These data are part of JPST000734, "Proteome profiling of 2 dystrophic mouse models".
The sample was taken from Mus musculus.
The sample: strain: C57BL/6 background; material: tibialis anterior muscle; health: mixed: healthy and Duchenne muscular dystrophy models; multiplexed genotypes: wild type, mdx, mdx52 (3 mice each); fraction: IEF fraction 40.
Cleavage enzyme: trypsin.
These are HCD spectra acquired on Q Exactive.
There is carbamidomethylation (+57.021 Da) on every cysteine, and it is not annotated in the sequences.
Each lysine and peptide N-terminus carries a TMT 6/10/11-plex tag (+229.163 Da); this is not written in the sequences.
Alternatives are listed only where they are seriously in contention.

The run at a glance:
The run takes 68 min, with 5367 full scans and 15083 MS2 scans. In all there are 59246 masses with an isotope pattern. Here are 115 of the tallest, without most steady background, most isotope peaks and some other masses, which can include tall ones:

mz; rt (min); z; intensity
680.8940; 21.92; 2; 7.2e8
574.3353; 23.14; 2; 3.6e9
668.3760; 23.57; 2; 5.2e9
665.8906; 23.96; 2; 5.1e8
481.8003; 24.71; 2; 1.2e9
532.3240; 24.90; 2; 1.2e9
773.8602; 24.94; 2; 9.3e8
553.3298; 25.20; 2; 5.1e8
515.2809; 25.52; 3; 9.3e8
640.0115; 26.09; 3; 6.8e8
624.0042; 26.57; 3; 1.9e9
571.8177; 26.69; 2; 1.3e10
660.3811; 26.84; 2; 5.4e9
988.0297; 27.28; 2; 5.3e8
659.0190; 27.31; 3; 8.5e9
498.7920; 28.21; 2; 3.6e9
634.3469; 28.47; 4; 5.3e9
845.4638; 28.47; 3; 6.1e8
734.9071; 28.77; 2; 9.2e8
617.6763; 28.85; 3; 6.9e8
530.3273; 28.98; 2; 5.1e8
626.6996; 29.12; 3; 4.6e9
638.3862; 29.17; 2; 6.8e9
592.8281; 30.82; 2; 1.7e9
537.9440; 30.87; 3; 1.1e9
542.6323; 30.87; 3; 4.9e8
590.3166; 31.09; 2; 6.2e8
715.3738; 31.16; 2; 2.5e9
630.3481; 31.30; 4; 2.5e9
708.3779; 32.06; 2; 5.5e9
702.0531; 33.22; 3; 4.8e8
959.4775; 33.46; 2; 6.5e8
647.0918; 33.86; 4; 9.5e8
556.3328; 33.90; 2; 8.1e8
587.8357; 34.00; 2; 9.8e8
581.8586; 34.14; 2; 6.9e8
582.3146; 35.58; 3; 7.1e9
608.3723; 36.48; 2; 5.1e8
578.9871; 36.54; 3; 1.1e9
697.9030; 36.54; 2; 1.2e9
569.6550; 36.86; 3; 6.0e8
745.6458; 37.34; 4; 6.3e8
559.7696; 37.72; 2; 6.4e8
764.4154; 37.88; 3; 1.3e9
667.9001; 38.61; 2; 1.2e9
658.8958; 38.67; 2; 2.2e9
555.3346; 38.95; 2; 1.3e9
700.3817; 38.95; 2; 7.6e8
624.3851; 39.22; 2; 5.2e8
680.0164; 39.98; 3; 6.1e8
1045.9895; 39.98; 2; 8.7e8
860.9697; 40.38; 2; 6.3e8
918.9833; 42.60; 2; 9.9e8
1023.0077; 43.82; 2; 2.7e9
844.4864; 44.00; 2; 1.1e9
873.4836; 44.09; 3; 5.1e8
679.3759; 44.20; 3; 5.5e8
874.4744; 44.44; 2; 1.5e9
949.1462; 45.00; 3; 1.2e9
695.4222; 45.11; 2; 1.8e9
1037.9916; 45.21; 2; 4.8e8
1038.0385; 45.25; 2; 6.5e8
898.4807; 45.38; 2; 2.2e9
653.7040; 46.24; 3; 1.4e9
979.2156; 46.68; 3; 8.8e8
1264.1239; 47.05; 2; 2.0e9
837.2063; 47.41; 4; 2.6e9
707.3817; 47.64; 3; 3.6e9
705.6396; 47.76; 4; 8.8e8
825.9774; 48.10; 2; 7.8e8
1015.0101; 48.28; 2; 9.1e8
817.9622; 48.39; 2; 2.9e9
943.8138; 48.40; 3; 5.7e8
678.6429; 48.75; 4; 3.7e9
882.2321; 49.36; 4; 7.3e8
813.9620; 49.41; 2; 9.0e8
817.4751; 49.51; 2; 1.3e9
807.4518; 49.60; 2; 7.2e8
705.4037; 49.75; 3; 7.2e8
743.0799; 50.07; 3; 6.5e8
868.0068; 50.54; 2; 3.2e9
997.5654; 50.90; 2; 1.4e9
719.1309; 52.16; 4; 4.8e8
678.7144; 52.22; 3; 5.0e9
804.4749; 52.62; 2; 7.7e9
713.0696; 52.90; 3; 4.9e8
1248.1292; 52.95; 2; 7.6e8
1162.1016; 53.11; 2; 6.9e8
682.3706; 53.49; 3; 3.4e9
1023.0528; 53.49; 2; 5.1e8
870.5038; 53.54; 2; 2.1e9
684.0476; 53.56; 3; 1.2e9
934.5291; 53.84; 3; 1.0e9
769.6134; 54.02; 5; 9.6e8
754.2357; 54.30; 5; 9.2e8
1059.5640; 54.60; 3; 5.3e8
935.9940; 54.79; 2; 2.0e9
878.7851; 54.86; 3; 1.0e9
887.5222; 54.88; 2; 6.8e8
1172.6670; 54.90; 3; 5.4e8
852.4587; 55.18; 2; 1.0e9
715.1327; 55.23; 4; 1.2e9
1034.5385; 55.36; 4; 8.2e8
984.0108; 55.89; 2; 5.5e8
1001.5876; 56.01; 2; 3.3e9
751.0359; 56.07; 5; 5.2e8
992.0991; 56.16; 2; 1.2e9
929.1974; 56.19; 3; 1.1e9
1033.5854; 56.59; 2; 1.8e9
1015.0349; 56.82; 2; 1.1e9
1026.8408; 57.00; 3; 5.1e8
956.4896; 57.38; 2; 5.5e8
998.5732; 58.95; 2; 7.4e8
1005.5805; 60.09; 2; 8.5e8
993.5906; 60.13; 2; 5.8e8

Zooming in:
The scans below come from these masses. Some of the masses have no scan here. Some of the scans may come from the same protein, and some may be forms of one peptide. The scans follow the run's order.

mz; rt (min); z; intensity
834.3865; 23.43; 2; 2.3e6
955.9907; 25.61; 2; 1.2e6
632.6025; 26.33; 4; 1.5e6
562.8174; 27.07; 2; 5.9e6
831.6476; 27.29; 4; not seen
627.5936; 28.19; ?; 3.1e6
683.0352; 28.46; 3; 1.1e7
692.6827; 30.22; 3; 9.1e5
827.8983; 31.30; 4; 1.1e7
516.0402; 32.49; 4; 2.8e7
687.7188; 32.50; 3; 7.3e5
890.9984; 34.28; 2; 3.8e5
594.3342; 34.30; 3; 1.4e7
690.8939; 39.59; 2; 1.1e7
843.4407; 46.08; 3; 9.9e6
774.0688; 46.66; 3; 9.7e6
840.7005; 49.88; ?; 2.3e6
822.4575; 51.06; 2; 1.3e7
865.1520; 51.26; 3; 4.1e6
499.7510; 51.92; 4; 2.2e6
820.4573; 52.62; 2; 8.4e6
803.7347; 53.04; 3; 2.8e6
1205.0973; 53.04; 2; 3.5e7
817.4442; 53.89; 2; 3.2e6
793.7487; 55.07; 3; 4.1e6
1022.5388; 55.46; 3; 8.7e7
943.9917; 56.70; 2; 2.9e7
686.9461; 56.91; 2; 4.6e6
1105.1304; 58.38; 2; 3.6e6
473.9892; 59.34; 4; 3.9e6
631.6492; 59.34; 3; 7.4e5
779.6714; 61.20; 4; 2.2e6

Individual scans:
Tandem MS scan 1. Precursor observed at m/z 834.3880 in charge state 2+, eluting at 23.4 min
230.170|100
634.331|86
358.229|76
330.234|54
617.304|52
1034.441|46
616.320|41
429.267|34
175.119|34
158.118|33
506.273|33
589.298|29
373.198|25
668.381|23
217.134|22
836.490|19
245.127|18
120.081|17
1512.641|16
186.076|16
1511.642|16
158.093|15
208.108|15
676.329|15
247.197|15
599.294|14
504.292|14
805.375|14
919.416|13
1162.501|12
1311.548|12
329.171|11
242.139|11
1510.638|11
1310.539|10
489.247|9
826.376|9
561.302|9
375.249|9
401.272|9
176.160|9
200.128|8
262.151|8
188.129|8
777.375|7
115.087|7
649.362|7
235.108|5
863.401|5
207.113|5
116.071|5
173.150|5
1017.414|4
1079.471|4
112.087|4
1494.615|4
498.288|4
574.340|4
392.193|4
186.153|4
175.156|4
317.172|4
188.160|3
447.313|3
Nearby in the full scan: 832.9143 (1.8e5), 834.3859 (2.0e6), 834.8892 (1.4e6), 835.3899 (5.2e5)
Ranking:
* QACSENDQPFSR	near certain
Protein: La ribonucleoprotein 4B (Larp4b, A0ABJ3HP94)
Matched peaks: 175.119 is y1; 262.151 is y2; 506.273 is y4; 634.331 is y5; 863.401 is y7; 1079.471 is y9; 1310.539 is y11; 358.229 is b1; 429.267 is b2; 589.298 is b3; 676.329 is b4; 805.375 is b5; 919.416 is b6; 1034.441 is b7; 1162.501 is b8; 158.093 is y1-NH3; 245.127 is y2-NH3; 392.193 is y3-NH3; 489.247 is y4-NH3; 616.320 is y5-H2O; 617.304 is y5-NH3; 1017.414 is b7-NH3; 330.234 is a1; 401.272 is a2; 561.302 is a3; 777.375 is a5; 207.113 is int(FS-CO); 235.108 is int(FS); 112.087 is imm R-NH3; 120.081 is imm F; 230.170 is whole tag; 1311.548 is y11 13C

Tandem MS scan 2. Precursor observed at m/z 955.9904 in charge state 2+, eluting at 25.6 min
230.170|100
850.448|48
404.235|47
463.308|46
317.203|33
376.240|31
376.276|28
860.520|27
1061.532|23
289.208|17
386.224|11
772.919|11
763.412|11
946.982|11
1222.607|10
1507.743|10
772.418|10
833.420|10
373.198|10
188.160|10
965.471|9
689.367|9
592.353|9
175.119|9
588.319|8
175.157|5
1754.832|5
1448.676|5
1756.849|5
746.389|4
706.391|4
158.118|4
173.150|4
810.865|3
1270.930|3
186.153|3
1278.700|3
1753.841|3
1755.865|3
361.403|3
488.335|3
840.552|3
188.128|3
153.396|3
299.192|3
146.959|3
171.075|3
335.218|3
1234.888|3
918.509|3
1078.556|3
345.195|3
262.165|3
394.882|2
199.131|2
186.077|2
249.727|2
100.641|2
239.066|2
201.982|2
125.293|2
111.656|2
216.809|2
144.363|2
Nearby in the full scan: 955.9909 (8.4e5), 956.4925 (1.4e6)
Ranking:
* SSPSTGSLDSGNESK	near certain
Protein: Arf-GAP with coiled-coil, ANK repeat and PH domain-containing protein 2 (Acap2, Q6ZQK5)
Matched peaks: 376.276 is y1; 463.308 is y2; 592.353 is y3; 706.391 is y4; 763.412 is y5; 850.448 is y6; 965.471 is y7; 1078.556 is y8; 1222.607 is y10; 1507.743 is y13; 317.203 is b1; 404.235 is b2; 588.319 is b4; 689.367 is b5; 746.389 is b6; 833.420 is b7; 1061.532 is b9; 1448.676 is b13; 386.224 is b2-H2O; 289.208 is a1; 376.240 is a2; 946.982 is p-H2O^2; 230.170 is whole tag

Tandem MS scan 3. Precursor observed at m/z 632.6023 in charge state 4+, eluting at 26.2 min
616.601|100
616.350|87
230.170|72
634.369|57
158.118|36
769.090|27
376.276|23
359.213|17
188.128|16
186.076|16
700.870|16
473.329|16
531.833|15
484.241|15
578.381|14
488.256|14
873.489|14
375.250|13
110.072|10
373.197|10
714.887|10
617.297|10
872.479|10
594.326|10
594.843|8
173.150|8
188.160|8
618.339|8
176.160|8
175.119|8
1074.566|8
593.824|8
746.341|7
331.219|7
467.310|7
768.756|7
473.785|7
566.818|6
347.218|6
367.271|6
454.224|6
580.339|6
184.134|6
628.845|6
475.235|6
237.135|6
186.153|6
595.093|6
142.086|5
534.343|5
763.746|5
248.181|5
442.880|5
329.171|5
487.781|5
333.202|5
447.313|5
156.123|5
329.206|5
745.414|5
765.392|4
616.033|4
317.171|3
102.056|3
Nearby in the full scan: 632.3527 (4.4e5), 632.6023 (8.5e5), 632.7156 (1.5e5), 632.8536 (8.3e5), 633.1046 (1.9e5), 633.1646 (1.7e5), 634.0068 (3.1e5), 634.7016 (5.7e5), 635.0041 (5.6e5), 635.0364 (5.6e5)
Ranking:
* EEEKM[+15.9949]EVDEAEKK at M+1	very likely
Protein: 26S proteasome non-ATPase regulatory subunit 1 (Psmd1, Q3TXS7)
Matched peaks: 376.276 is y1; 367.271 is y2^2; 467.310 is y4^2; 531.833 is y5^2; 359.213 is b1; 488.256 is b2; 617.297 is b3; 487.781 is b4^2; 580.339 is y6-H2O^2; 331.219 is a1; 616.350 is p-CH4SO^4; 102.056 is imm E; 230.170 is whole tag; 616.601 is p-CH4SO^4 13C

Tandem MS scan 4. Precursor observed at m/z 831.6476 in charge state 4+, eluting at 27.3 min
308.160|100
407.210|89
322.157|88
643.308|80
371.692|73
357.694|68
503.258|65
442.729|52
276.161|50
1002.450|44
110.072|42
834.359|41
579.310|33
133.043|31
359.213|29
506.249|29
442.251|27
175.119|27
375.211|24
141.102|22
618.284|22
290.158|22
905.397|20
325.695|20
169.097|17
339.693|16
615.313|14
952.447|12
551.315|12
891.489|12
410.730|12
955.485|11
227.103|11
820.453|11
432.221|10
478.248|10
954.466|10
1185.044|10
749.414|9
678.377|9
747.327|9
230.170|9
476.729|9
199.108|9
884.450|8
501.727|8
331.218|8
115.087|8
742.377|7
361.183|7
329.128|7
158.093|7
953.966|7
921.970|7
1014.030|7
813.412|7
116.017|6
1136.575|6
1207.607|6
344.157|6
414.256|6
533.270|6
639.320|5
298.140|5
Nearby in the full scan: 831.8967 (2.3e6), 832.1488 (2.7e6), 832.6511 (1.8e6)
Ranking:
* EM[+15.9949]HVAAAPEANARPSEIAACPASEDAAGER	near certain
Protein: Transforming, acidic coiled-coil containing protein 2 (Tacc2, E9Q8T1)
Matched peaks: 175.119 is y1; 361.183 is y3; 432.221 is y4; 503.258 is y5; 618.284 is y6; 747.327 is y7; 834.359 is y8; 905.397 is y9; 1002.450 is y10; 501.727 is y10^2; 1185.044 is y23^2; 359.213 is b1; 506.249 is b2; 643.308 is b3; 322.157 is b3^2; 742.377 is b4; 371.692 is b4^2; 813.412 is b5; 407.210 is b5^2; 884.450 is b6; 442.729 is b6^2; 955.485 is b7; 478.248 is b7^2; 953.966 is b16^2; 158.093 is y1-NH3; 344.157 is y3-NH3; 442.251 is b2-CH4SO; 579.310 is b3-CH4SO; 678.377 is b4-CH4SO; 749.414 is b5-CH4SO; 820.453 is b6-CH4SO; 891.489 is b7-CH4SO; 331.218 is a1; 615.313 is a3; 141.102 is int(AP-CO); 169.097 is int(AP); 199.108 is int(PE-CO); 227.103 is int(PE); 298.140 is int(APE); 329.128 is int(ACP); 639.320 is int(PEANAR); 110.072 is imm H; 133.043 is imm C(cam); 230.170 is whole tag; 954.466 is b16^2 13C

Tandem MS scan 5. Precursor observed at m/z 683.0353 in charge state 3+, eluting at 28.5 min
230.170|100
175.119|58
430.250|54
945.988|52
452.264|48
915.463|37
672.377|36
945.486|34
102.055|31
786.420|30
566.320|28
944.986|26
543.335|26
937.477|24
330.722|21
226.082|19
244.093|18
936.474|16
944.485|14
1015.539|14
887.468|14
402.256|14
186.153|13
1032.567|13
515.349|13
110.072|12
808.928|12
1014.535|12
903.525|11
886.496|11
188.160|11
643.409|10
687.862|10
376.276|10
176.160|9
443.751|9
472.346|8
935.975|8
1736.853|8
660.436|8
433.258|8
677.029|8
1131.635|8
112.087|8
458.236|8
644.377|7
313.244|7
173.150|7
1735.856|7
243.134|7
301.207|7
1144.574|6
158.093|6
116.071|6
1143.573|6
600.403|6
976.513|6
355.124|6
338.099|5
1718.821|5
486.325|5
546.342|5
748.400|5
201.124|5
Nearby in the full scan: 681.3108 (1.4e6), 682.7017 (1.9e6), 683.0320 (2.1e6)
Ranking:
* ELEWEVENEQKR	toss-up
Matched peaks: 175.119 is y1; 660.436 is y3; 330.722 is y3^2; 903.525 is y5; 452.264 is y5^2; 1032.567 is y6; 1131.635 is y7; 566.320 is y7^2; 1015.539 is b6; 1144.574 is b7; 158.093 is y1-NH3; 515.349 is y2-NH3; 643.409 is y3-NH3; 886.496 is y5-NH3; 443.751 is y5-NH3^2; 677.029 is p-H2O^3; 102.055 is imm E; 112.087 is imm R-NH3; 230.170 is whole tag

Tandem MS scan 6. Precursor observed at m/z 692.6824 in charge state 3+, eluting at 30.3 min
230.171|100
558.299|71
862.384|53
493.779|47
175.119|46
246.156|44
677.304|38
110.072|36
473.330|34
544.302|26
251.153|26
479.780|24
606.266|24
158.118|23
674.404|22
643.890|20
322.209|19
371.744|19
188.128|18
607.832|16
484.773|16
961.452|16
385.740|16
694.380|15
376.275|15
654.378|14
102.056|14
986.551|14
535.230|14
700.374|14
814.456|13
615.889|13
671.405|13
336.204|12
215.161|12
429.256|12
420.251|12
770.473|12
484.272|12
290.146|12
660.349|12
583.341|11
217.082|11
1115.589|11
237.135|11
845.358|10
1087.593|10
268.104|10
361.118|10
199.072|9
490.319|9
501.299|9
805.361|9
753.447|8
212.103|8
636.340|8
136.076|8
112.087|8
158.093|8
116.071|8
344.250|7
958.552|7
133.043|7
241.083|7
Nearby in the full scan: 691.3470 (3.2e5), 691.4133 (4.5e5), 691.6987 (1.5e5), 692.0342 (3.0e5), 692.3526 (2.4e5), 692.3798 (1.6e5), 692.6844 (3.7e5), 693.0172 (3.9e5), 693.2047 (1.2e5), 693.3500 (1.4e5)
Ranking:
* RDVAVSEEVGQAACEAR	near certain
Protein: Filamin-binding LIM protein 1 (Fblim1, Q71FD7)
Matched peaks: 175.119 is y1; 246.156 is y2; 535.230 is y4; 606.266 is y5; 677.304 is y6; 805.361 is y7; 862.384 is y8; 961.452 is y9; 501.299 is b2; 251.153 is b2^2; 671.405 is b4; 336.204 is b4^2; 770.473 is b5; 385.740 is b5^2; 429.256 is b6^2; 986.551 is b7; 493.779 is b7^2; 1115.589 is b8; 558.299 is b8^2; 607.832 is b9^2; 636.340 is b10^2; 700.374 is b11^2; 158.093 is y1-NH3; 845.358 is y8-NH3; 484.272 is b2-NH3; 583.341 is b3-NH3; 654.378 is b4-NH3; 753.447 is b5-NH3; 420.251 is b6-H2O^2; 484.773 is b7-H2O^2; 958.552 is a7; 1087.593 is a8; 199.072 is int(SE-H2O); 217.082 is int(SE); 361.118 is int(ACE); 102.056 is imm E; 112.087 is imm R-NH3; 133.043 is imm C(cam); 230.171 is whole tag

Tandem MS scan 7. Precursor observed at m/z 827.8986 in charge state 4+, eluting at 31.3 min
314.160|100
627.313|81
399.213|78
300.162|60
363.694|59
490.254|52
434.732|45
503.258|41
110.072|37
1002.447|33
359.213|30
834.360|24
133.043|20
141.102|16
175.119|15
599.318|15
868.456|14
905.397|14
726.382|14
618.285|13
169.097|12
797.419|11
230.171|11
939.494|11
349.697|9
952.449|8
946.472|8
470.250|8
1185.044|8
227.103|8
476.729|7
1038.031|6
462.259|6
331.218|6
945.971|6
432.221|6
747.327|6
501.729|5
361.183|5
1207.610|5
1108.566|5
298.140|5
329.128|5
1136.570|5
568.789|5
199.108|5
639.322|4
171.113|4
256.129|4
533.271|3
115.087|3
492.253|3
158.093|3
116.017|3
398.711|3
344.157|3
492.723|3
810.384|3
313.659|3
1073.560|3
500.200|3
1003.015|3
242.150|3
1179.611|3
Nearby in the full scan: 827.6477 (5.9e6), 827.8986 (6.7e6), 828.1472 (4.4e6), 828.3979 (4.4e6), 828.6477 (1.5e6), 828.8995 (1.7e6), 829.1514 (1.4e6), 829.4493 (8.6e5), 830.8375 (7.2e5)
Ranking:
* EMHVAAAPEANARPSEIAACPASEDAAGER at M+1	near certain
Protein: Transforming, acidic coiled-coil containing protein 2 (Tacc2, E9Q8T1)
Matched peaks: 175.119 is y1; 361.183 is y3; 432.221 is y4; 503.258 is y5; 618.285 is y6; 747.327 is y7; 834.360 is y8; 905.397 is y9; 1002.447 is y10; 501.729 is y10^2; 1185.044 is y23^2; 359.213 is b1; 490.254 is b2; 627.313 is b3; 314.160 is b3^2; 726.382 is b4; 363.694 is b4^2; 797.419 is b5; 399.213 is b5^2; 868.456 is b6; 434.732 is b6^2; 939.494 is b7; 470.250 is b7^2; 945.971 is b16^2; 1038.031 is b18^2; 1073.560 is b19^2; 158.093 is y1-NH3; 344.157 is y3-NH3; 492.723 is y10-H2O^2; 331.218 is a1; 462.259 is a2; 599.318 is a3; 141.102 is int(AP-CO); 169.097 is int(AP); 171.113 is int(VA); 199.108 is int(PE-CO); 227.103 is int(PE); 242.150 is int(VAA); 256.129 is int(PAS); 298.140 is int(APE); 329.128 is int(ACP); 500.200 is int(PASED); 639.322 is int(PEANAR); 110.072 is imm H; 133.043 is imm C(cam); 230.171 is whole tag; 946.472 is b16^2 13C

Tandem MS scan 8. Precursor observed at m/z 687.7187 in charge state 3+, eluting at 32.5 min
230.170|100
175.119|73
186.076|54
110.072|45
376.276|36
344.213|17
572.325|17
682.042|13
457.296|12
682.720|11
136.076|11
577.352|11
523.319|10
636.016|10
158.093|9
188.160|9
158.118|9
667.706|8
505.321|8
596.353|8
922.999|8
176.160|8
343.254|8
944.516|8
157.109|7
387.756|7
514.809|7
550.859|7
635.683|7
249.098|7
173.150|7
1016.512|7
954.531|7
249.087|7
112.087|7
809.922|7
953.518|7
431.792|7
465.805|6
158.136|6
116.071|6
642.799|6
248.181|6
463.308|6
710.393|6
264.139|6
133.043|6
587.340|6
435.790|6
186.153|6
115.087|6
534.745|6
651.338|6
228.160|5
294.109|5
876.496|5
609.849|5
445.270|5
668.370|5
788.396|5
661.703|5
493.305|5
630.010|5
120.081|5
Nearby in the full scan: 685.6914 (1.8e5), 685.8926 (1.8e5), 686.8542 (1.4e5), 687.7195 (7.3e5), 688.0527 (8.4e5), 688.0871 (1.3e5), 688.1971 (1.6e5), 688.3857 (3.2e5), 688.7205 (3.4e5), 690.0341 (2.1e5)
Ranking:
* NLDDTIDDEKLRR	near certain
Protein: Polyadenylate-binding protein (Pabpc4, Q6PHQ9)
Matched peaks: 175.119 is y1; 465.805 is y5^2; 523.319 is y6^2; 344.213 is b1; 457.296 is b2; 572.325 is b3; 788.396 is b5; 1016.512 is b7; 157.109 is y1-H2O; 158.093 is y1-NH3; 514.809 is y6-NH3^2; 682.042 is p-NH3^3; 112.087 is imm R-NH3; 230.170 is whole tag

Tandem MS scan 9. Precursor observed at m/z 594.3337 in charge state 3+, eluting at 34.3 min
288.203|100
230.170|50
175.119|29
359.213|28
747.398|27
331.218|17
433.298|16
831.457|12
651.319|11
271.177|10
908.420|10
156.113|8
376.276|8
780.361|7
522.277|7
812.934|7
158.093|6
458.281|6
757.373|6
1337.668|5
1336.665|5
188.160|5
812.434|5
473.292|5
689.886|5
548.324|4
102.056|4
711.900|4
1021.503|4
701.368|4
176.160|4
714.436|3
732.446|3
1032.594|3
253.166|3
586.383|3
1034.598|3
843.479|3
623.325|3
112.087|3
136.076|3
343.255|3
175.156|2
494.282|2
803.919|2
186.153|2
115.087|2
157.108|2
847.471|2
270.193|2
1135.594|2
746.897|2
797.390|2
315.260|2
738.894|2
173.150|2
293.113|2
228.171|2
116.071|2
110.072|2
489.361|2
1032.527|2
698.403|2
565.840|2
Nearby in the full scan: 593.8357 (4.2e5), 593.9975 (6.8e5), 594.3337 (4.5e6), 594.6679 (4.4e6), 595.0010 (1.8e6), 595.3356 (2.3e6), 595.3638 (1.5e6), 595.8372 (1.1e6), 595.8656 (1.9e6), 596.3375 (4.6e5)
Ranking:
* EYEEQIKDLR	near certain
Protein: GTPase IMAP family member 4 (Gimap4, Q99JY3)
Matched peaks: 175.119 is y1; 288.203 is y2; 565.840 is y7^2; 711.900 is y9^2; 359.213 is b1; 522.277 is b2; 651.319 is b3; 780.361 is b4; 908.420 is b5; 1021.503 is b6; 689.886 is b7^2; 747.398 is b8^2; 157.108 is y1-H2O; 158.093 is y1-NH3; 270.193 is y2-H2O; 271.177 is y2-NH3; 331.218 is a1; 494.282 is a2; 623.325 is a3; 293.113 is int(YE); 473.292 is int(KD); 714.436 is int(QIKD); 102.056 is imm E; 112.087 is imm R-NH3; 136.076 is imm Y; 230.170 is whole tag

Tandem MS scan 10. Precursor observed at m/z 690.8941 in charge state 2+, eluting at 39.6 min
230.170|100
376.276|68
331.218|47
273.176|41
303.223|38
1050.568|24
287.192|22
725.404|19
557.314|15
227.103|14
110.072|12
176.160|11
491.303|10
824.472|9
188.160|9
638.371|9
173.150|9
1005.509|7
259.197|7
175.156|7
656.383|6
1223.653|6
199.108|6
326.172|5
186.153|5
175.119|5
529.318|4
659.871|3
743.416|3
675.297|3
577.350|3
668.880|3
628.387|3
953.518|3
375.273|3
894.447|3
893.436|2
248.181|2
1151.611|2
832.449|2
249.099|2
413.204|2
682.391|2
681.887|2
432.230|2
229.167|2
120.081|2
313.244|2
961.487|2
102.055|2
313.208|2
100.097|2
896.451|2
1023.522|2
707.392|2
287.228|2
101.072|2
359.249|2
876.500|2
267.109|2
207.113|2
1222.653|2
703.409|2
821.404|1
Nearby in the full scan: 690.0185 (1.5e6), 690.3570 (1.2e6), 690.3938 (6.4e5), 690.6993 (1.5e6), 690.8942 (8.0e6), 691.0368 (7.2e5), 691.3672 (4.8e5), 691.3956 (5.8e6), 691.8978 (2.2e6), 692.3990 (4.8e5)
Ranking:
* TPEVSFDK	near certain
Protein: Complex I intermediate-associated protein 30, mitochondrial (Ndufaf1, Q9CWX2)
Matched peaks: 376.276 is y1; 491.303 is y2; 638.371 is y3; 725.404 is y4; 824.472 is y5; 953.518 is y6; 1050.568 is y7; 331.218 is b1; 557.314 is b3; 656.383 is b4; 743.416 is b5; 1005.509 is b7; 359.249 is y1-NH3; 707.392 is y4-H2O; 303.223 is a1; 529.318 is a3; 628.387 is a4; 681.887 is p-H2O^2; 199.108 is int(PE-CO); 227.103 is int(PE); 326.172 is int(PEV); 413.204 is int(PEVS); 675.297 is int(PEVSFD); 102.055 is imm E; 120.081 is imm F; 230.170 is whole tag; 682.391 is p-H2O^2 13C

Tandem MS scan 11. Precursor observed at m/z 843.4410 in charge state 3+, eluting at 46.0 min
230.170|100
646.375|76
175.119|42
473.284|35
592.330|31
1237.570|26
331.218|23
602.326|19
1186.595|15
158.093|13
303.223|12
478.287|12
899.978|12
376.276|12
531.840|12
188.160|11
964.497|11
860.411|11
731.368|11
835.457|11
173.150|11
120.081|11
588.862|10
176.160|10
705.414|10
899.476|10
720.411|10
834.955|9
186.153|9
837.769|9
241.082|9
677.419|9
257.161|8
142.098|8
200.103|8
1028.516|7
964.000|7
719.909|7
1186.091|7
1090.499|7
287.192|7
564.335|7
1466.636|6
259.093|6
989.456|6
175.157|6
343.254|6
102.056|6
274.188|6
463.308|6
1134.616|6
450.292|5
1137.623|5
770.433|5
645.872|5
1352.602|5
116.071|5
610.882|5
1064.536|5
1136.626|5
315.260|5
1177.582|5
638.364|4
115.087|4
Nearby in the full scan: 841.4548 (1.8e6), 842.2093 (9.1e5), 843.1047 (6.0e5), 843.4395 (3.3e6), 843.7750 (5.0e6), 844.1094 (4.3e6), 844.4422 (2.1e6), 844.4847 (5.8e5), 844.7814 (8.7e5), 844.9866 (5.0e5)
Ranking:
* TFNIKNDFTEEEEAQVR	near certain
Protein: S-phase kinase-associated protein 1 (Skp1, Q9WTX5)
Matched peaks: 175.119 is y1; 274.188 is y2; 473.284 is y4; 602.326 is y5; 731.368 is y6; 860.411 is y7; 989.456 is y8; 1090.499 is y9; 1237.570 is y10; 1352.602 is y11; 1466.636 is y12; 331.218 is b1; 478.287 is b2; 592.330 is b3; 705.414 is b4; 531.840 is b5^2; 588.862 is b6^2; 646.375 is b7^2; 719.909 is b8^2; 770.433 is b9^2; 834.955 is b10^2; 899.476 is b11^2; 964.000 is b12^2; 1028.516 is b13^2; 158.093 is y1-NH3; 257.161 is y2-NH3; 303.223 is a1; 450.292 is a2; 564.335 is a3; 677.419 is a4; 837.769 is p-NH3^3; 200.103 is int(AQ); 241.082 is int(EE-H2O); 259.093 is int(EE); 102.056 is imm E; 120.081 is imm F; 230.170 is whole tag; 720.411 is b8^2 13C; 835.457 is b10^2 13C; 899.978 is b11^2 13C; 964.497 is b12^2 13C

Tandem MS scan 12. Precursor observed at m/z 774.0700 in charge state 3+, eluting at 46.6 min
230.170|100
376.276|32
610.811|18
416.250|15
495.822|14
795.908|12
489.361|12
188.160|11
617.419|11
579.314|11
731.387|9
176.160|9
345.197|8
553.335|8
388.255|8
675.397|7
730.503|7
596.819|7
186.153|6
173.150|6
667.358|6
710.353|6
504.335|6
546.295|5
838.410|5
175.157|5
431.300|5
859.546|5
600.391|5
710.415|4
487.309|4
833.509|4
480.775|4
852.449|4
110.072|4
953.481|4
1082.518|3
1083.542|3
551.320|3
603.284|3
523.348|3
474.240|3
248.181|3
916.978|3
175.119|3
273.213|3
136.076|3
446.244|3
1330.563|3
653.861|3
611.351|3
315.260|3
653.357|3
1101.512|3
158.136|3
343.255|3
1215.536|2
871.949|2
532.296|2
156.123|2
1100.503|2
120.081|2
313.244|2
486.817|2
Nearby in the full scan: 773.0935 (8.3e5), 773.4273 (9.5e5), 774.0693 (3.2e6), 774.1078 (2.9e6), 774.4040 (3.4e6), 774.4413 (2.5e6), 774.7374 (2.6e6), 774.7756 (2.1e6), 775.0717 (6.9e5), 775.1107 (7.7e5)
Ranking:
* WYMQFDDDEKQK	near certain
Protein: AP-2 complex subunit sigma (Ap2s1, P62743)
Matched peaks: 376.276 is y1; 504.335 is y2; 431.300 is y3^2; 495.822 is y4^2; 553.335 is y5^2; 416.250 is b1; 579.314 is b2; 710.353 is b3; 838.410 is b4; 1100.503 is b6; 1215.536 is b7; 1330.563 is b8; 487.309 is y2-NH3; 486.817 is y4-H2O^2; 388.255 is a1; 551.320 is a2; 120.081 is imm F; 136.076 is imm Y; 230.170 is whole tag; 1101.512 is b6 13C

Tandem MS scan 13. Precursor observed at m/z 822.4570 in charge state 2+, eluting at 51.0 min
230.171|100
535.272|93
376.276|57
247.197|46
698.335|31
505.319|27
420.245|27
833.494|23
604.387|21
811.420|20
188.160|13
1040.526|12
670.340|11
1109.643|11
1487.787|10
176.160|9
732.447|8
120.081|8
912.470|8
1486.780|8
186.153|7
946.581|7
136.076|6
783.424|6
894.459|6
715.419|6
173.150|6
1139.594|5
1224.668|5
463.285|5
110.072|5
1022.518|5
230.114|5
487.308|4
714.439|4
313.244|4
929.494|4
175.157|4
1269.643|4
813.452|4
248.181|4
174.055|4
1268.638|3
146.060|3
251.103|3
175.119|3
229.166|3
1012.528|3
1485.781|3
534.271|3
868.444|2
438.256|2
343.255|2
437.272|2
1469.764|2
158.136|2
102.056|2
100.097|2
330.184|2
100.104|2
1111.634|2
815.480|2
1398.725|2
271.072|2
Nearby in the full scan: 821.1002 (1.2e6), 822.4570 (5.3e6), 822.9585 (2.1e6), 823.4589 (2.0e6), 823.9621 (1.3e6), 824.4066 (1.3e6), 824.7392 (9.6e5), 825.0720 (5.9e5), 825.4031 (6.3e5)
Ranking:
* W[+3.9949]DYLTQVEK	very likely
Protein: Calcyclin-binding protein (Cacybp, Q9CXW3)
Matched peaks: 376.276 is y1; 505.319 is y2; 604.387 is y3; 732.447 is y4; 833.494 is y5; 946.581 is y6; 1109.643 is y7; 1224.668 is y8; 420.245 is b1; 535.272 is b2; 698.335 is b3; 811.420 is b4; 912.470 is b5; 1040.526 is b6; 1139.594 is b7; 1268.638 is b8; 487.308 is y2-H2O; 714.439 is y4-H2O; 715.419 is y4-NH3; 815.480 is y5-H2O; 894.459 is b5-H2O; 1022.518 is b6-H2O; 670.340 is a3; 783.424 is a4; 1012.528 is a6; 813.452 is p-H2O^2; 230.114 is int(TQ); 102.056 is imm E; 136.076 is imm Y; 230.171 is whole tag; 1269.643 is b8 13C

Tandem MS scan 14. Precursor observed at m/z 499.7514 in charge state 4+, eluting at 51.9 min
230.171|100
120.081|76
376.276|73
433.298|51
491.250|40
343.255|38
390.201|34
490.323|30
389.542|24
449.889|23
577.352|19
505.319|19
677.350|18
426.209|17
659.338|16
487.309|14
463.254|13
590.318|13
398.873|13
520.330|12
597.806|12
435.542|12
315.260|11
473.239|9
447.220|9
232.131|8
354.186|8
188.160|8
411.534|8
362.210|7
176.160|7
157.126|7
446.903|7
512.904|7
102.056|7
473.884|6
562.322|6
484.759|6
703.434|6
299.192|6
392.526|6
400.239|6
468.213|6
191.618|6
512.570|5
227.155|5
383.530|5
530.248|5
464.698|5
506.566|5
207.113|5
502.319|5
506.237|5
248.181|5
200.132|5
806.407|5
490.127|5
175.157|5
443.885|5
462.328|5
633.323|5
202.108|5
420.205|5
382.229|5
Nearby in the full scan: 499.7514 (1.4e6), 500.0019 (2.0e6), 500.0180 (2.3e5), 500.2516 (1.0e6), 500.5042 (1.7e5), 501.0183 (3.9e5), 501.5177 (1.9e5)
Ranking:
* CTVSFLLSEDGSGK and a calcium ion in place of two protons (+37.947 Da), position not fixed by the fragments	very likely
Protein: Hexokinase-1 (Hk1, P17710)
Matched peaks: 376.276 is y1; 433.298 is y2; 520.330 is y3; 577.352 is y4; 530.248 is y8^2; 390.201 is b1; 491.250 is b2; 590.318 is b3; 677.350 is b4; 502.319 is y3-H2O; 464.698 is y7-H2O^2; 473.239 is b2-H2O; 659.338 is b4-H2O; 806.407 is b5-H2O; 362.210 is a1; 463.254 is a2; 562.322 is a3; 102.056 is imm E; 120.081 is imm F; 230.171 is whole tag

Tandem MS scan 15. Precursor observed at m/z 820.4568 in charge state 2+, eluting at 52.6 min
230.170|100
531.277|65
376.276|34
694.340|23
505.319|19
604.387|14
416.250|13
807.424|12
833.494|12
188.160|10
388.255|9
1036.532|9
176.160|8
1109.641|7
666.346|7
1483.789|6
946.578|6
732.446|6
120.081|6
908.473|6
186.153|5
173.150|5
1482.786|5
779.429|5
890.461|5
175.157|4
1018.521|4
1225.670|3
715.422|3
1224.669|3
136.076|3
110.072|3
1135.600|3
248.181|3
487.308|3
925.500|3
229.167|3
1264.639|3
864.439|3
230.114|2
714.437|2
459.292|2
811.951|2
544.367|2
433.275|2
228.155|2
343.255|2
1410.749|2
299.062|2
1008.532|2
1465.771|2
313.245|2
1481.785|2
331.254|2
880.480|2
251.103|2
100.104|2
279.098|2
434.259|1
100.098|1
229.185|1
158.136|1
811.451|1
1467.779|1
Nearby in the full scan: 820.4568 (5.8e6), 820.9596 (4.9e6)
Against scan 13, the neutral mass is about 4.00 Da lighter. The peaks in common include scan 13's y1, y2, y3, y4, y5, y6, y7 and y8. Shifted by that mass: that scan's b1 to 416.250, b2 to 531.277, b3 to 694.340, b4 to 807.424, b5 to 908.473.
Ranking:
* WDYLTQVEK	near certain
Protein: Calcyclin-binding protein (Cacybp, Q9CXW3)
Matched peaks: 376.276 is y1; 505.319 is y2; 604.387 is y3; 732.446 is y4; 833.494 is y5; 946.578 is y6; 1109.641 is y7; 1224.669 is y8; 416.250 is b1; 531.277 is b2; 694.340 is b3; 807.424 is b4; 908.473 is b5; 1036.532 is b6; 1135.600 is b7; 1264.639 is b8; 487.308 is y2-H2O; 714.437 is y4-H2O; 715.422 is y4-NH3; 890.461 is b5-H2O; 1018.521 is b6-H2O; 388.255 is a1; 666.346 is a3; 779.429 is a4; 880.480 is a5; 1008.532 is a6; 811.451 is p-H2O^2; 811.951 is p-NH3^2; 230.114 is int(TQ); 251.103 is int(DY-CO); 279.098 is int(DY); 136.076 is imm Y; 230.170 is whole tag; 1225.670 is y8 13C

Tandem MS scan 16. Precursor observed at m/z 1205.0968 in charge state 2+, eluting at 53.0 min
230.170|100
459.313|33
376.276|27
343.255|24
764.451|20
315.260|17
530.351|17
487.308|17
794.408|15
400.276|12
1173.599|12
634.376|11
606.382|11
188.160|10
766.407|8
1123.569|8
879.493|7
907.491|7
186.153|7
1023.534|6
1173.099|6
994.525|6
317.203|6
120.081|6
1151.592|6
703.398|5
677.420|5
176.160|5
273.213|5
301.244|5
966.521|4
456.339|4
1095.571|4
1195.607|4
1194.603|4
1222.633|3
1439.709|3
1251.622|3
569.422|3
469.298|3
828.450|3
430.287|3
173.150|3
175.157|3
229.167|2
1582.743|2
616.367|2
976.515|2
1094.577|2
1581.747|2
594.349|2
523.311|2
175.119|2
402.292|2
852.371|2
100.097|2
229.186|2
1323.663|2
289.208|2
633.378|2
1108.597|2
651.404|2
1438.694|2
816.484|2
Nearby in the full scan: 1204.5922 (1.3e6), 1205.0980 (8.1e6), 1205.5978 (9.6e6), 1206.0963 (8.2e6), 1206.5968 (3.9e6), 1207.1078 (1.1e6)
Ranking:
* LGSFCLSEAGAGSDSFAM[+15.9949]K	near certain
Protein: Short/branched chain specific acyl-CoA dehydrogenase, mitochondrial (Acadsb, Q9DBL1)
Matched peaks: 376.276 is y1; 523.311 is y2; 594.349 is y3; 828.450 is y5; 343.255 is b1; 400.276 is b2; 487.308 is b3; 634.376 is b4; 794.408 is b5; 907.491 is b6; 994.525 is b7; 1123.569 is b8; 1194.603 is b9; 1251.622 is b10; 1581.747 is b14; 530.351 is y3-CH4SO; 677.420 is y4-CH4SO; 764.451 is y5-CH4SO; 1023.534 is y8-CH4SO; 1151.592 is y10-CH4SO; 1222.633 is y11-CH4SO; 1438.694 is y13-CH4SO; 469.298 is b3-H2O; 616.367 is b4-H2O; 976.515 is b7-H2O; 315.260 is a1; 459.313 is a3; 606.382 is a4; 766.407 is a5; 879.493 is a6; 1095.571 is a8; 1173.099 is p-CH4SO^2; 120.081 is imm F; 230.170 is whole tag; 1173.599 is p-CH4SO^2 13C; 1195.607 is b9 13C; 1582.743 is b14 13C

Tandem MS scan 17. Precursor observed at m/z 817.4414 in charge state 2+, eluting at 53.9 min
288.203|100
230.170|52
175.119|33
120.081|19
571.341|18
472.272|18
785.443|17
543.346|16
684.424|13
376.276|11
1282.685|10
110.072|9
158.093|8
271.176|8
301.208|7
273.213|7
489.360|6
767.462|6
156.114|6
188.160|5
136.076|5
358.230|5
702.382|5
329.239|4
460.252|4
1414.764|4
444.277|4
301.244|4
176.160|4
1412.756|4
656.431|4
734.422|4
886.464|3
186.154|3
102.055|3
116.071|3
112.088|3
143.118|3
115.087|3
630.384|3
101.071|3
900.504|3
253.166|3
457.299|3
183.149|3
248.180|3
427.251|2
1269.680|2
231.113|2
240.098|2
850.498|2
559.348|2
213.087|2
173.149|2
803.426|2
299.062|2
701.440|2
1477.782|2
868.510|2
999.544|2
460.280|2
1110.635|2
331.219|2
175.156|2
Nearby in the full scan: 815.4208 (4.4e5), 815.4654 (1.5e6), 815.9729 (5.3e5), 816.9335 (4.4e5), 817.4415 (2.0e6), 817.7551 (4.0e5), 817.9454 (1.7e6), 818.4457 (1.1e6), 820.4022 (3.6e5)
Ranking:
* AGNVLM[+15.9949]TLEGDIR	near certain
Protein: Serine/threonine-protein kinase 10 (Stk10, O55098)
Matched peaks: 175.119 is y1; 288.203 is y2; 460.252 is y4; 702.382 is y6; 803.426 is y7; 301.208 is b1; 358.230 is b2; 472.272 is b3; 571.341 is b4; 684.424 is b5; 158.093 is y1-NH3; 271.176 is y2-NH3; 886.464 is y8-CH4SO; 999.544 is y9-CH4SO; 1269.680 is y12-CH4SO; 767.462 is b6-CH4SO; 868.510 is b7-CH4SO; 1110.635 is b9-CH4SO; 1282.685 is b11-CH4SO; 273.213 is a1; 444.277 is a3; 543.346 is a4; 656.431 is a5; 785.443 is p-CH4SO^2; 102.055 is imm E; 112.088 is imm R-NH3; 230.170 is whole tag

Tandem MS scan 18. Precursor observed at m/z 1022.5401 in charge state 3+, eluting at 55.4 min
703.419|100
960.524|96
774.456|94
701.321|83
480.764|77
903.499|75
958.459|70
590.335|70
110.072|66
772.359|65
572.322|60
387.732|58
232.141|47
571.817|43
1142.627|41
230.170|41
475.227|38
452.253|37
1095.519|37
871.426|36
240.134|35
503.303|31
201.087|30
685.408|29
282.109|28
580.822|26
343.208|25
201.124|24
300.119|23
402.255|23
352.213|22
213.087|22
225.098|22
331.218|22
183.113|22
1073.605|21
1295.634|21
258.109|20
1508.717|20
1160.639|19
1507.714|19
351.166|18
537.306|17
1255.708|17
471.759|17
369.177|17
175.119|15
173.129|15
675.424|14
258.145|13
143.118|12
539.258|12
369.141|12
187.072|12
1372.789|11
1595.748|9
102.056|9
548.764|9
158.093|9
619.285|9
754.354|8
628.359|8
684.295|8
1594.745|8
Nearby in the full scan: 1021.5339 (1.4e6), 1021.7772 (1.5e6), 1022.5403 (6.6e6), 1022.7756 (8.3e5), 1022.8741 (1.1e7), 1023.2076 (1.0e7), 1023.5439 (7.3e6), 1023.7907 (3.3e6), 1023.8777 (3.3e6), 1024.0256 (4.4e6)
Ranking:
* TATSLAEGLSLVVSPDSIHSVAPENEGR	near certain
Protein: Transmembrane protein 43 (Tmem43, Q9DBS1)
Matched peaks: 175.119 is y1; 232.141 is y2; 475.227 is y4; 701.321 is y6; 351.166 is y6^2; 772.359 is y7; 871.426 is y8; 958.459 is y9; 1095.519 is y10; 1295.634 is y12; 1507.714 is y14; 754.354 is y14^2; 1594.745 is y15; 331.218 is b1; 402.255 is b2; 503.303 is b3; 590.335 is b4; 703.419 is b5; 774.456 is b6; 903.499 is b7; 960.524 is b8; 1073.605 is b9; 1160.639 is b10; 1372.789 is b12; 158.093 is y1-NH3; 684.295 is y6-NH3; 539.258 is y10-H2O^2; 572.322 is b4-H2O; 685.408 is b5-H2O; 1142.627 is b10-H2O; 1255.708 is b11-H2O; 675.424 is a5; 173.129 is int(SL-CO); 183.113 is int(SL-H2O); 187.072 is int(EG); 201.087 is int(AE); 201.124 is int(SL); 213.087 is int(PD); 225.098 is int(HS); 240.134 is int(GLS-H2O); 258.109 is int(AEG); 258.145 is int(GLS); 282.109 is int(SPD-H2O); 300.119 is int(SPD); 102.056 is imm E; 110.072 is imm H; 230.170 is whole tag; 1508.717 is y14 13C; 1595.748 is y15 13C

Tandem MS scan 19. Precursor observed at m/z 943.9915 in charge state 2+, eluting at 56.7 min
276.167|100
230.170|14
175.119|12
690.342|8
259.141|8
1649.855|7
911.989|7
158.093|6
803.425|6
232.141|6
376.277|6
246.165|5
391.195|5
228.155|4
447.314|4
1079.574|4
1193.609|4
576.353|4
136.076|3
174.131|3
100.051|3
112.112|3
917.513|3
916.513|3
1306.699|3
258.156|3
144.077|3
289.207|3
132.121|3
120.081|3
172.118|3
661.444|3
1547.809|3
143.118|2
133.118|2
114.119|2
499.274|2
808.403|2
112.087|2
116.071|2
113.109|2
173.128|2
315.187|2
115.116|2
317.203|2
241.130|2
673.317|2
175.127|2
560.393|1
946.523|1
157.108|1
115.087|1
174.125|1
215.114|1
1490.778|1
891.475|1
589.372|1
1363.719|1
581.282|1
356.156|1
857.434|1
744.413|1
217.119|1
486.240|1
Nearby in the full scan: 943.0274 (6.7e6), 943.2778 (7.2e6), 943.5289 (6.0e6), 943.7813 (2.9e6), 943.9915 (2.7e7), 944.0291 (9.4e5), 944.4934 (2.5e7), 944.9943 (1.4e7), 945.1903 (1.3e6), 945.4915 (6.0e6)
Ranking:
* STM[+31.9898]INYLLGLEDTR	very likely
Protein: Sarcalumenin (Srl, Q7TQ48)
Matched peaks: 175.119 is y1; 276.167 is y2; 391.195 is y3; 690.342 is y6; 803.425 is y7; 916.513 is y8; 1079.574 is y9; 1193.609 is y10; 1306.699 is y11; 317.203 is b1; 581.282 is b3; 808.403 is b5; 157.108 is y1-H2O; 158.093 is y1-NH3; 258.156 is y2-H2O; 259.141 is y2-NH3; 673.317 is y6-NH3; 289.207 is a1; 112.087 is imm R-NH3; 136.076 is imm Y; 230.170 is whole tag; 917.513 is y8 13C

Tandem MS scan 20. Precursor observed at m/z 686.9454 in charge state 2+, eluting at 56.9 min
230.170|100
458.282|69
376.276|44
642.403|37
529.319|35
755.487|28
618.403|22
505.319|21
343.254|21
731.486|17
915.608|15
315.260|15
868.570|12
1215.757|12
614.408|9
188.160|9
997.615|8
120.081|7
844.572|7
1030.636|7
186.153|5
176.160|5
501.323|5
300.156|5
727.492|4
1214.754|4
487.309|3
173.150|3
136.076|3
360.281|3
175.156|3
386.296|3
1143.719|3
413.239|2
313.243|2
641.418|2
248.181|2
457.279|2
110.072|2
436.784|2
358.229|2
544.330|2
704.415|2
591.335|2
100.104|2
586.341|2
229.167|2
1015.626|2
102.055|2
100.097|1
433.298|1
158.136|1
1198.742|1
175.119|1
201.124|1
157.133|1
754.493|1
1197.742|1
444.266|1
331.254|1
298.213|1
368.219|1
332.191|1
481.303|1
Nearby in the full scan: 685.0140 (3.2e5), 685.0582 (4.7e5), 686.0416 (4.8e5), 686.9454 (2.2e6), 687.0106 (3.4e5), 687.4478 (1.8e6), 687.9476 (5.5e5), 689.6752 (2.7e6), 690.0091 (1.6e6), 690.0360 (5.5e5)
Ranking:
* LDALLLEK	near certain
Protein: GRIP and coiled-coil domain-containing protein 2 (Gcc2, Q8CHG3)
Matched peaks: 376.276 is y1; 505.319 is y2; 618.403 is y3; 731.486 is y4; 844.572 is y5; 915.608 is y6; 1030.636 is y7; 343.254 is b1; 458.282 is b2; 529.319 is b3; 642.403 is b4; 755.487 is b5; 868.570 is b6; 997.615 is b7; 487.309 is y2-H2O; 315.260 is a1; 501.323 is a3; 614.408 is a4; 727.492 is a5; 298.213 is int(ALL); 300.156 is int(DAL); 413.239 is int(DALL); 102.055 is imm E; 230.170 is whole tag

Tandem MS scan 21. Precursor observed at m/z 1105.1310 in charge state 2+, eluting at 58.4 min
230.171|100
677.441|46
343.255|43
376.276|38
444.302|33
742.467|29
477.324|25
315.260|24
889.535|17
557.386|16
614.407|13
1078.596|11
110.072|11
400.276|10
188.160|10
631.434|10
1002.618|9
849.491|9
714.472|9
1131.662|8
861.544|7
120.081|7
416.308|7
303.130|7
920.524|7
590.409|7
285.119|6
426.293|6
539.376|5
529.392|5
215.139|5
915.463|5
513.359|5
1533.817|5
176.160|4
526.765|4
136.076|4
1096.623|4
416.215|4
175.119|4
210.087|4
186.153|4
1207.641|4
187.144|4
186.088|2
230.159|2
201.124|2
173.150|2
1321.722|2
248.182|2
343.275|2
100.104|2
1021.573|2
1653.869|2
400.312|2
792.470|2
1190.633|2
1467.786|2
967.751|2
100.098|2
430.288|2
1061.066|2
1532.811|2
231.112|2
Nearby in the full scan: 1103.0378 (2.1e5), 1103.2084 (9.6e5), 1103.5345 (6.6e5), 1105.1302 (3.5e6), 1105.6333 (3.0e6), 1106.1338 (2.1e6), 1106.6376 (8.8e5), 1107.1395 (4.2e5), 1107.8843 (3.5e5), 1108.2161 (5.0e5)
Ranking:
* LTLGQFLEGTAGDSLTK	near certain
Protein: Ficolin-1 (Fcn1, O70165)
Matched peaks: 376.276 is y1; 477.324 is y2; 590.409 is y3; 677.441 is y4; 792.470 is y5; 849.491 is y6; 920.524 is y7; 1021.573 is y8; 1078.596 is y9; 1207.641 is y10; 1467.786 is y12; 343.255 is b1; 444.302 is b2; 557.386 is b3; 614.407 is b4; 742.467 is b5; 889.535 is b6; 1002.618 is b7; 1131.662 is b8; 1532.811 is b13; 426.293 is b2-H2O; 539.376 is b3-H2O; 315.260 is a1; 416.308 is a2; 529.392 is a3; 714.472 is a5; 861.544 is a6; 1096.623 is p-NH3^2; 186.088 is int(GQ); 187.144 is int(TL-CO); 201.124 is int(SL); 215.139 is int(TL); 120.081 is imm F; 230.171 is whole tag

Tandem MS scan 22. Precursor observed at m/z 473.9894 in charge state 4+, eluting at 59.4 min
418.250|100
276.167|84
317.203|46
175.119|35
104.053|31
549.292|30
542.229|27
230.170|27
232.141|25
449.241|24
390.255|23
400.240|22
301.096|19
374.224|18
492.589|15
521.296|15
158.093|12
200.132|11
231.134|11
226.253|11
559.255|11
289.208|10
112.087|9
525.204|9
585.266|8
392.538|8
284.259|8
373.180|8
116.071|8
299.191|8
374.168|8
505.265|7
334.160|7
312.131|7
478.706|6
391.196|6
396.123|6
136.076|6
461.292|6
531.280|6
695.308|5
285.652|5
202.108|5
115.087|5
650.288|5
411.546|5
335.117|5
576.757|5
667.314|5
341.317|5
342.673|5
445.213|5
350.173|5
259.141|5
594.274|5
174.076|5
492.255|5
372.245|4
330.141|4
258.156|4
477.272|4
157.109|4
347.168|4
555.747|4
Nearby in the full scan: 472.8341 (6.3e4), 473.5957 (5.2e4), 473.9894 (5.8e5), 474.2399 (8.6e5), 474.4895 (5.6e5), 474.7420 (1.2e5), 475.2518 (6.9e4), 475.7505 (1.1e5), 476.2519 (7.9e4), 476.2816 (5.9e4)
Against scan 19, this peptide measures about 5.96 Da heavier. The peaks in common include scan 19's b1, y1, y2 and y3.
Ranking:
* STMINYLLGLEDTR with a calcium ion in place of two protons (+37.947 Da) (unlocalised)	very likely
Protein: Sarcalumenin (Srl, Q7TQ48)
Matched peaks: 175.119 is y1; 276.167 is y2; 391.196 is y3; 317.203 is b1; 418.250 is b2; 549.292 is b3; 157.109 is y1-H2O; 158.093 is y1-NH3; 258.156 is y2-H2O; 259.141 is y2-NH3; 373.180 is y3-H2O; 374.168 is y3-NH3; 400.240 is b2-H2O; 531.280 is b3-H2O; 289.208 is a1; 390.255 is a2; 521.296 is a3; 104.053 is imm M; 112.087 is imm R-NH3; 136.076 is imm Y; 230.170 is whole tag

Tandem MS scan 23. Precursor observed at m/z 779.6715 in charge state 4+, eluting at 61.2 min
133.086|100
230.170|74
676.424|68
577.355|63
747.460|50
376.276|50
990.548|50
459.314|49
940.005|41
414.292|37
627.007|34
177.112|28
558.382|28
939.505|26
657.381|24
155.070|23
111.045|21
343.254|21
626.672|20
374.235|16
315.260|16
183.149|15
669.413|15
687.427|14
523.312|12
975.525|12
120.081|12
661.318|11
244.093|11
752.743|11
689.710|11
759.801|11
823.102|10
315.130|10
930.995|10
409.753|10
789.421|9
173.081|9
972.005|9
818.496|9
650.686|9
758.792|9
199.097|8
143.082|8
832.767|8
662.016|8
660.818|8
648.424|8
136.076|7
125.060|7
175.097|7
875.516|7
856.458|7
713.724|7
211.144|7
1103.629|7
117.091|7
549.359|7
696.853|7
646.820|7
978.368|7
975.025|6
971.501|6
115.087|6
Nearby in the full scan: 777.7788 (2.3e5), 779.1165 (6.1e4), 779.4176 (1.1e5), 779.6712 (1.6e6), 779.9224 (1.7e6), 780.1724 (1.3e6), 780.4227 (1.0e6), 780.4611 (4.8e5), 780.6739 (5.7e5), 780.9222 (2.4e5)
Ranking:
* LAYVAAGDLAPMNAFFGGLAAQEVMK at M+2	very likely
Protein: Ubiquitin-like modifier-activating enzyme 1 Y (Uba1y, P31254)
Matched peaks: 376.276 is y1; 856.458 is y14^2; 343.254 is b1; 414.292 is b2; 577.355 is b3; 676.424 is b4; 747.460 is b5; 818.496 is b6; 875.516 is b7; 990.548 is b8; 1103.629 is b9; 315.260 is a1; 549.359 is a3; 648.424 is a4; 244.093 is int(AGD); 315.130 is int(AAGD); 120.081 is imm F; 136.076 is imm Y; 230.170 is whole tag

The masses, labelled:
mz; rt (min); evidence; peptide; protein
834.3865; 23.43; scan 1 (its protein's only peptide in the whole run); QACSENDQPFSR; Larp4b (rests on one peptide)
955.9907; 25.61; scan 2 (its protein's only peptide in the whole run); SSPSTGSLDSGNESK; Acap2 (rests on one peptide)
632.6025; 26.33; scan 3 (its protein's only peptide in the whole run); EEEKM[+15.9949]EVDEAEKK at M+1; Psmd1 (rests on one peptide)
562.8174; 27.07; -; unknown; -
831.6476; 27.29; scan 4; EM[+15.9949]HVAAAPEANARPSEIAACPASEDAAGER; Tacc2
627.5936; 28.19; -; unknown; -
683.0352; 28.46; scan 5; ELEWEVENEQKR (only a guess); -
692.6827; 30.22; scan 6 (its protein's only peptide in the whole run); RDVAVSEEVGQAACEAR; Fblim1 (rests on one peptide)
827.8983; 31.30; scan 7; EMHVAAAPEANARPSEIAACPASEDAAGER at M+1; Tacc2
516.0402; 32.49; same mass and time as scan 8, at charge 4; NLDDTIDDEKLRR; Pabpc4
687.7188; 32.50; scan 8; NLDDTIDDEKLRR; Pabpc4
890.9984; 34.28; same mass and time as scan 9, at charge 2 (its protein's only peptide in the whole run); EYEEQIKDLR; Gimap4 (rests on one peptide)
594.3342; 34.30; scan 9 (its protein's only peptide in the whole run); EYEEQIKDLR; Gimap4 (rests on one peptide)
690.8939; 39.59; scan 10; TPEVSFDK; Ndufaf1
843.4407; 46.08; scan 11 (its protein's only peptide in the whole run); TFNIKNDFTEEEEAQVR; Skp1 (rests on one peptide)
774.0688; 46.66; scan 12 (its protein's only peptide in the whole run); WYMQFDDDEKQK; Ap2s1 (rests on one peptide)
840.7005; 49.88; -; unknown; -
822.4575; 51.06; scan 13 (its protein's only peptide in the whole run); W[+3.9949]DYLTQVEK; Cacybp (rests on one peptide)
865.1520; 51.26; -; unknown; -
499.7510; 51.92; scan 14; CTVSFLLSEDGSGK with a calcium ion in place of two protons (+37.947 Da); the site is not settled; Hk1
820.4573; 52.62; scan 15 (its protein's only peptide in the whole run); WDYLTQVEK; Cacybp (rests on one peptide)
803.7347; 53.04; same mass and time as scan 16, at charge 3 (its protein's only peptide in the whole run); LGSFCLSEAGAGSDSFAM[+15.9949]K; Acadsb (rests on one peptide)
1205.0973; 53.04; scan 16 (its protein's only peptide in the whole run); LGSFCLSEAGAGSDSFAM[+15.9949]K; Acadsb (rests on one peptide)
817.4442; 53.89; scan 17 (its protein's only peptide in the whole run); AGNVLM[+15.9949]TLEGDIR; Stk10 (rests on one peptide)
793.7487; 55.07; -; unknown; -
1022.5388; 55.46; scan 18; TATSLAEGLSLVVSPDSIHSVAPENEGR; Tmem43
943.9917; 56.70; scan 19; STM[+31.9898]INYLLGLEDTR; Srl
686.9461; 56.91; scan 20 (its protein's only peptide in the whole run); LDALLLEK; Gcc2 (rests on one peptide)
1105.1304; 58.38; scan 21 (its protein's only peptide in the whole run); LTLGQFLEGTAGDSLTK; Fcn1 (rests on one peptide)
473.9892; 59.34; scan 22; STMINYLLGLEDTR, carrying a calcium ion in place of two protons (+37.947 Da) at an undetermined site; Srl
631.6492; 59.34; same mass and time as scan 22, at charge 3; STMINYLLGLEDTR with a calcium ion in place of two protons (+37.947 Da); the site is not settled; Srl
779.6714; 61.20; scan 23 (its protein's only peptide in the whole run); LAYVAAGDLAPMNAFFGGLAAQEVMK at M+2; Uba1y (rests on one peptide)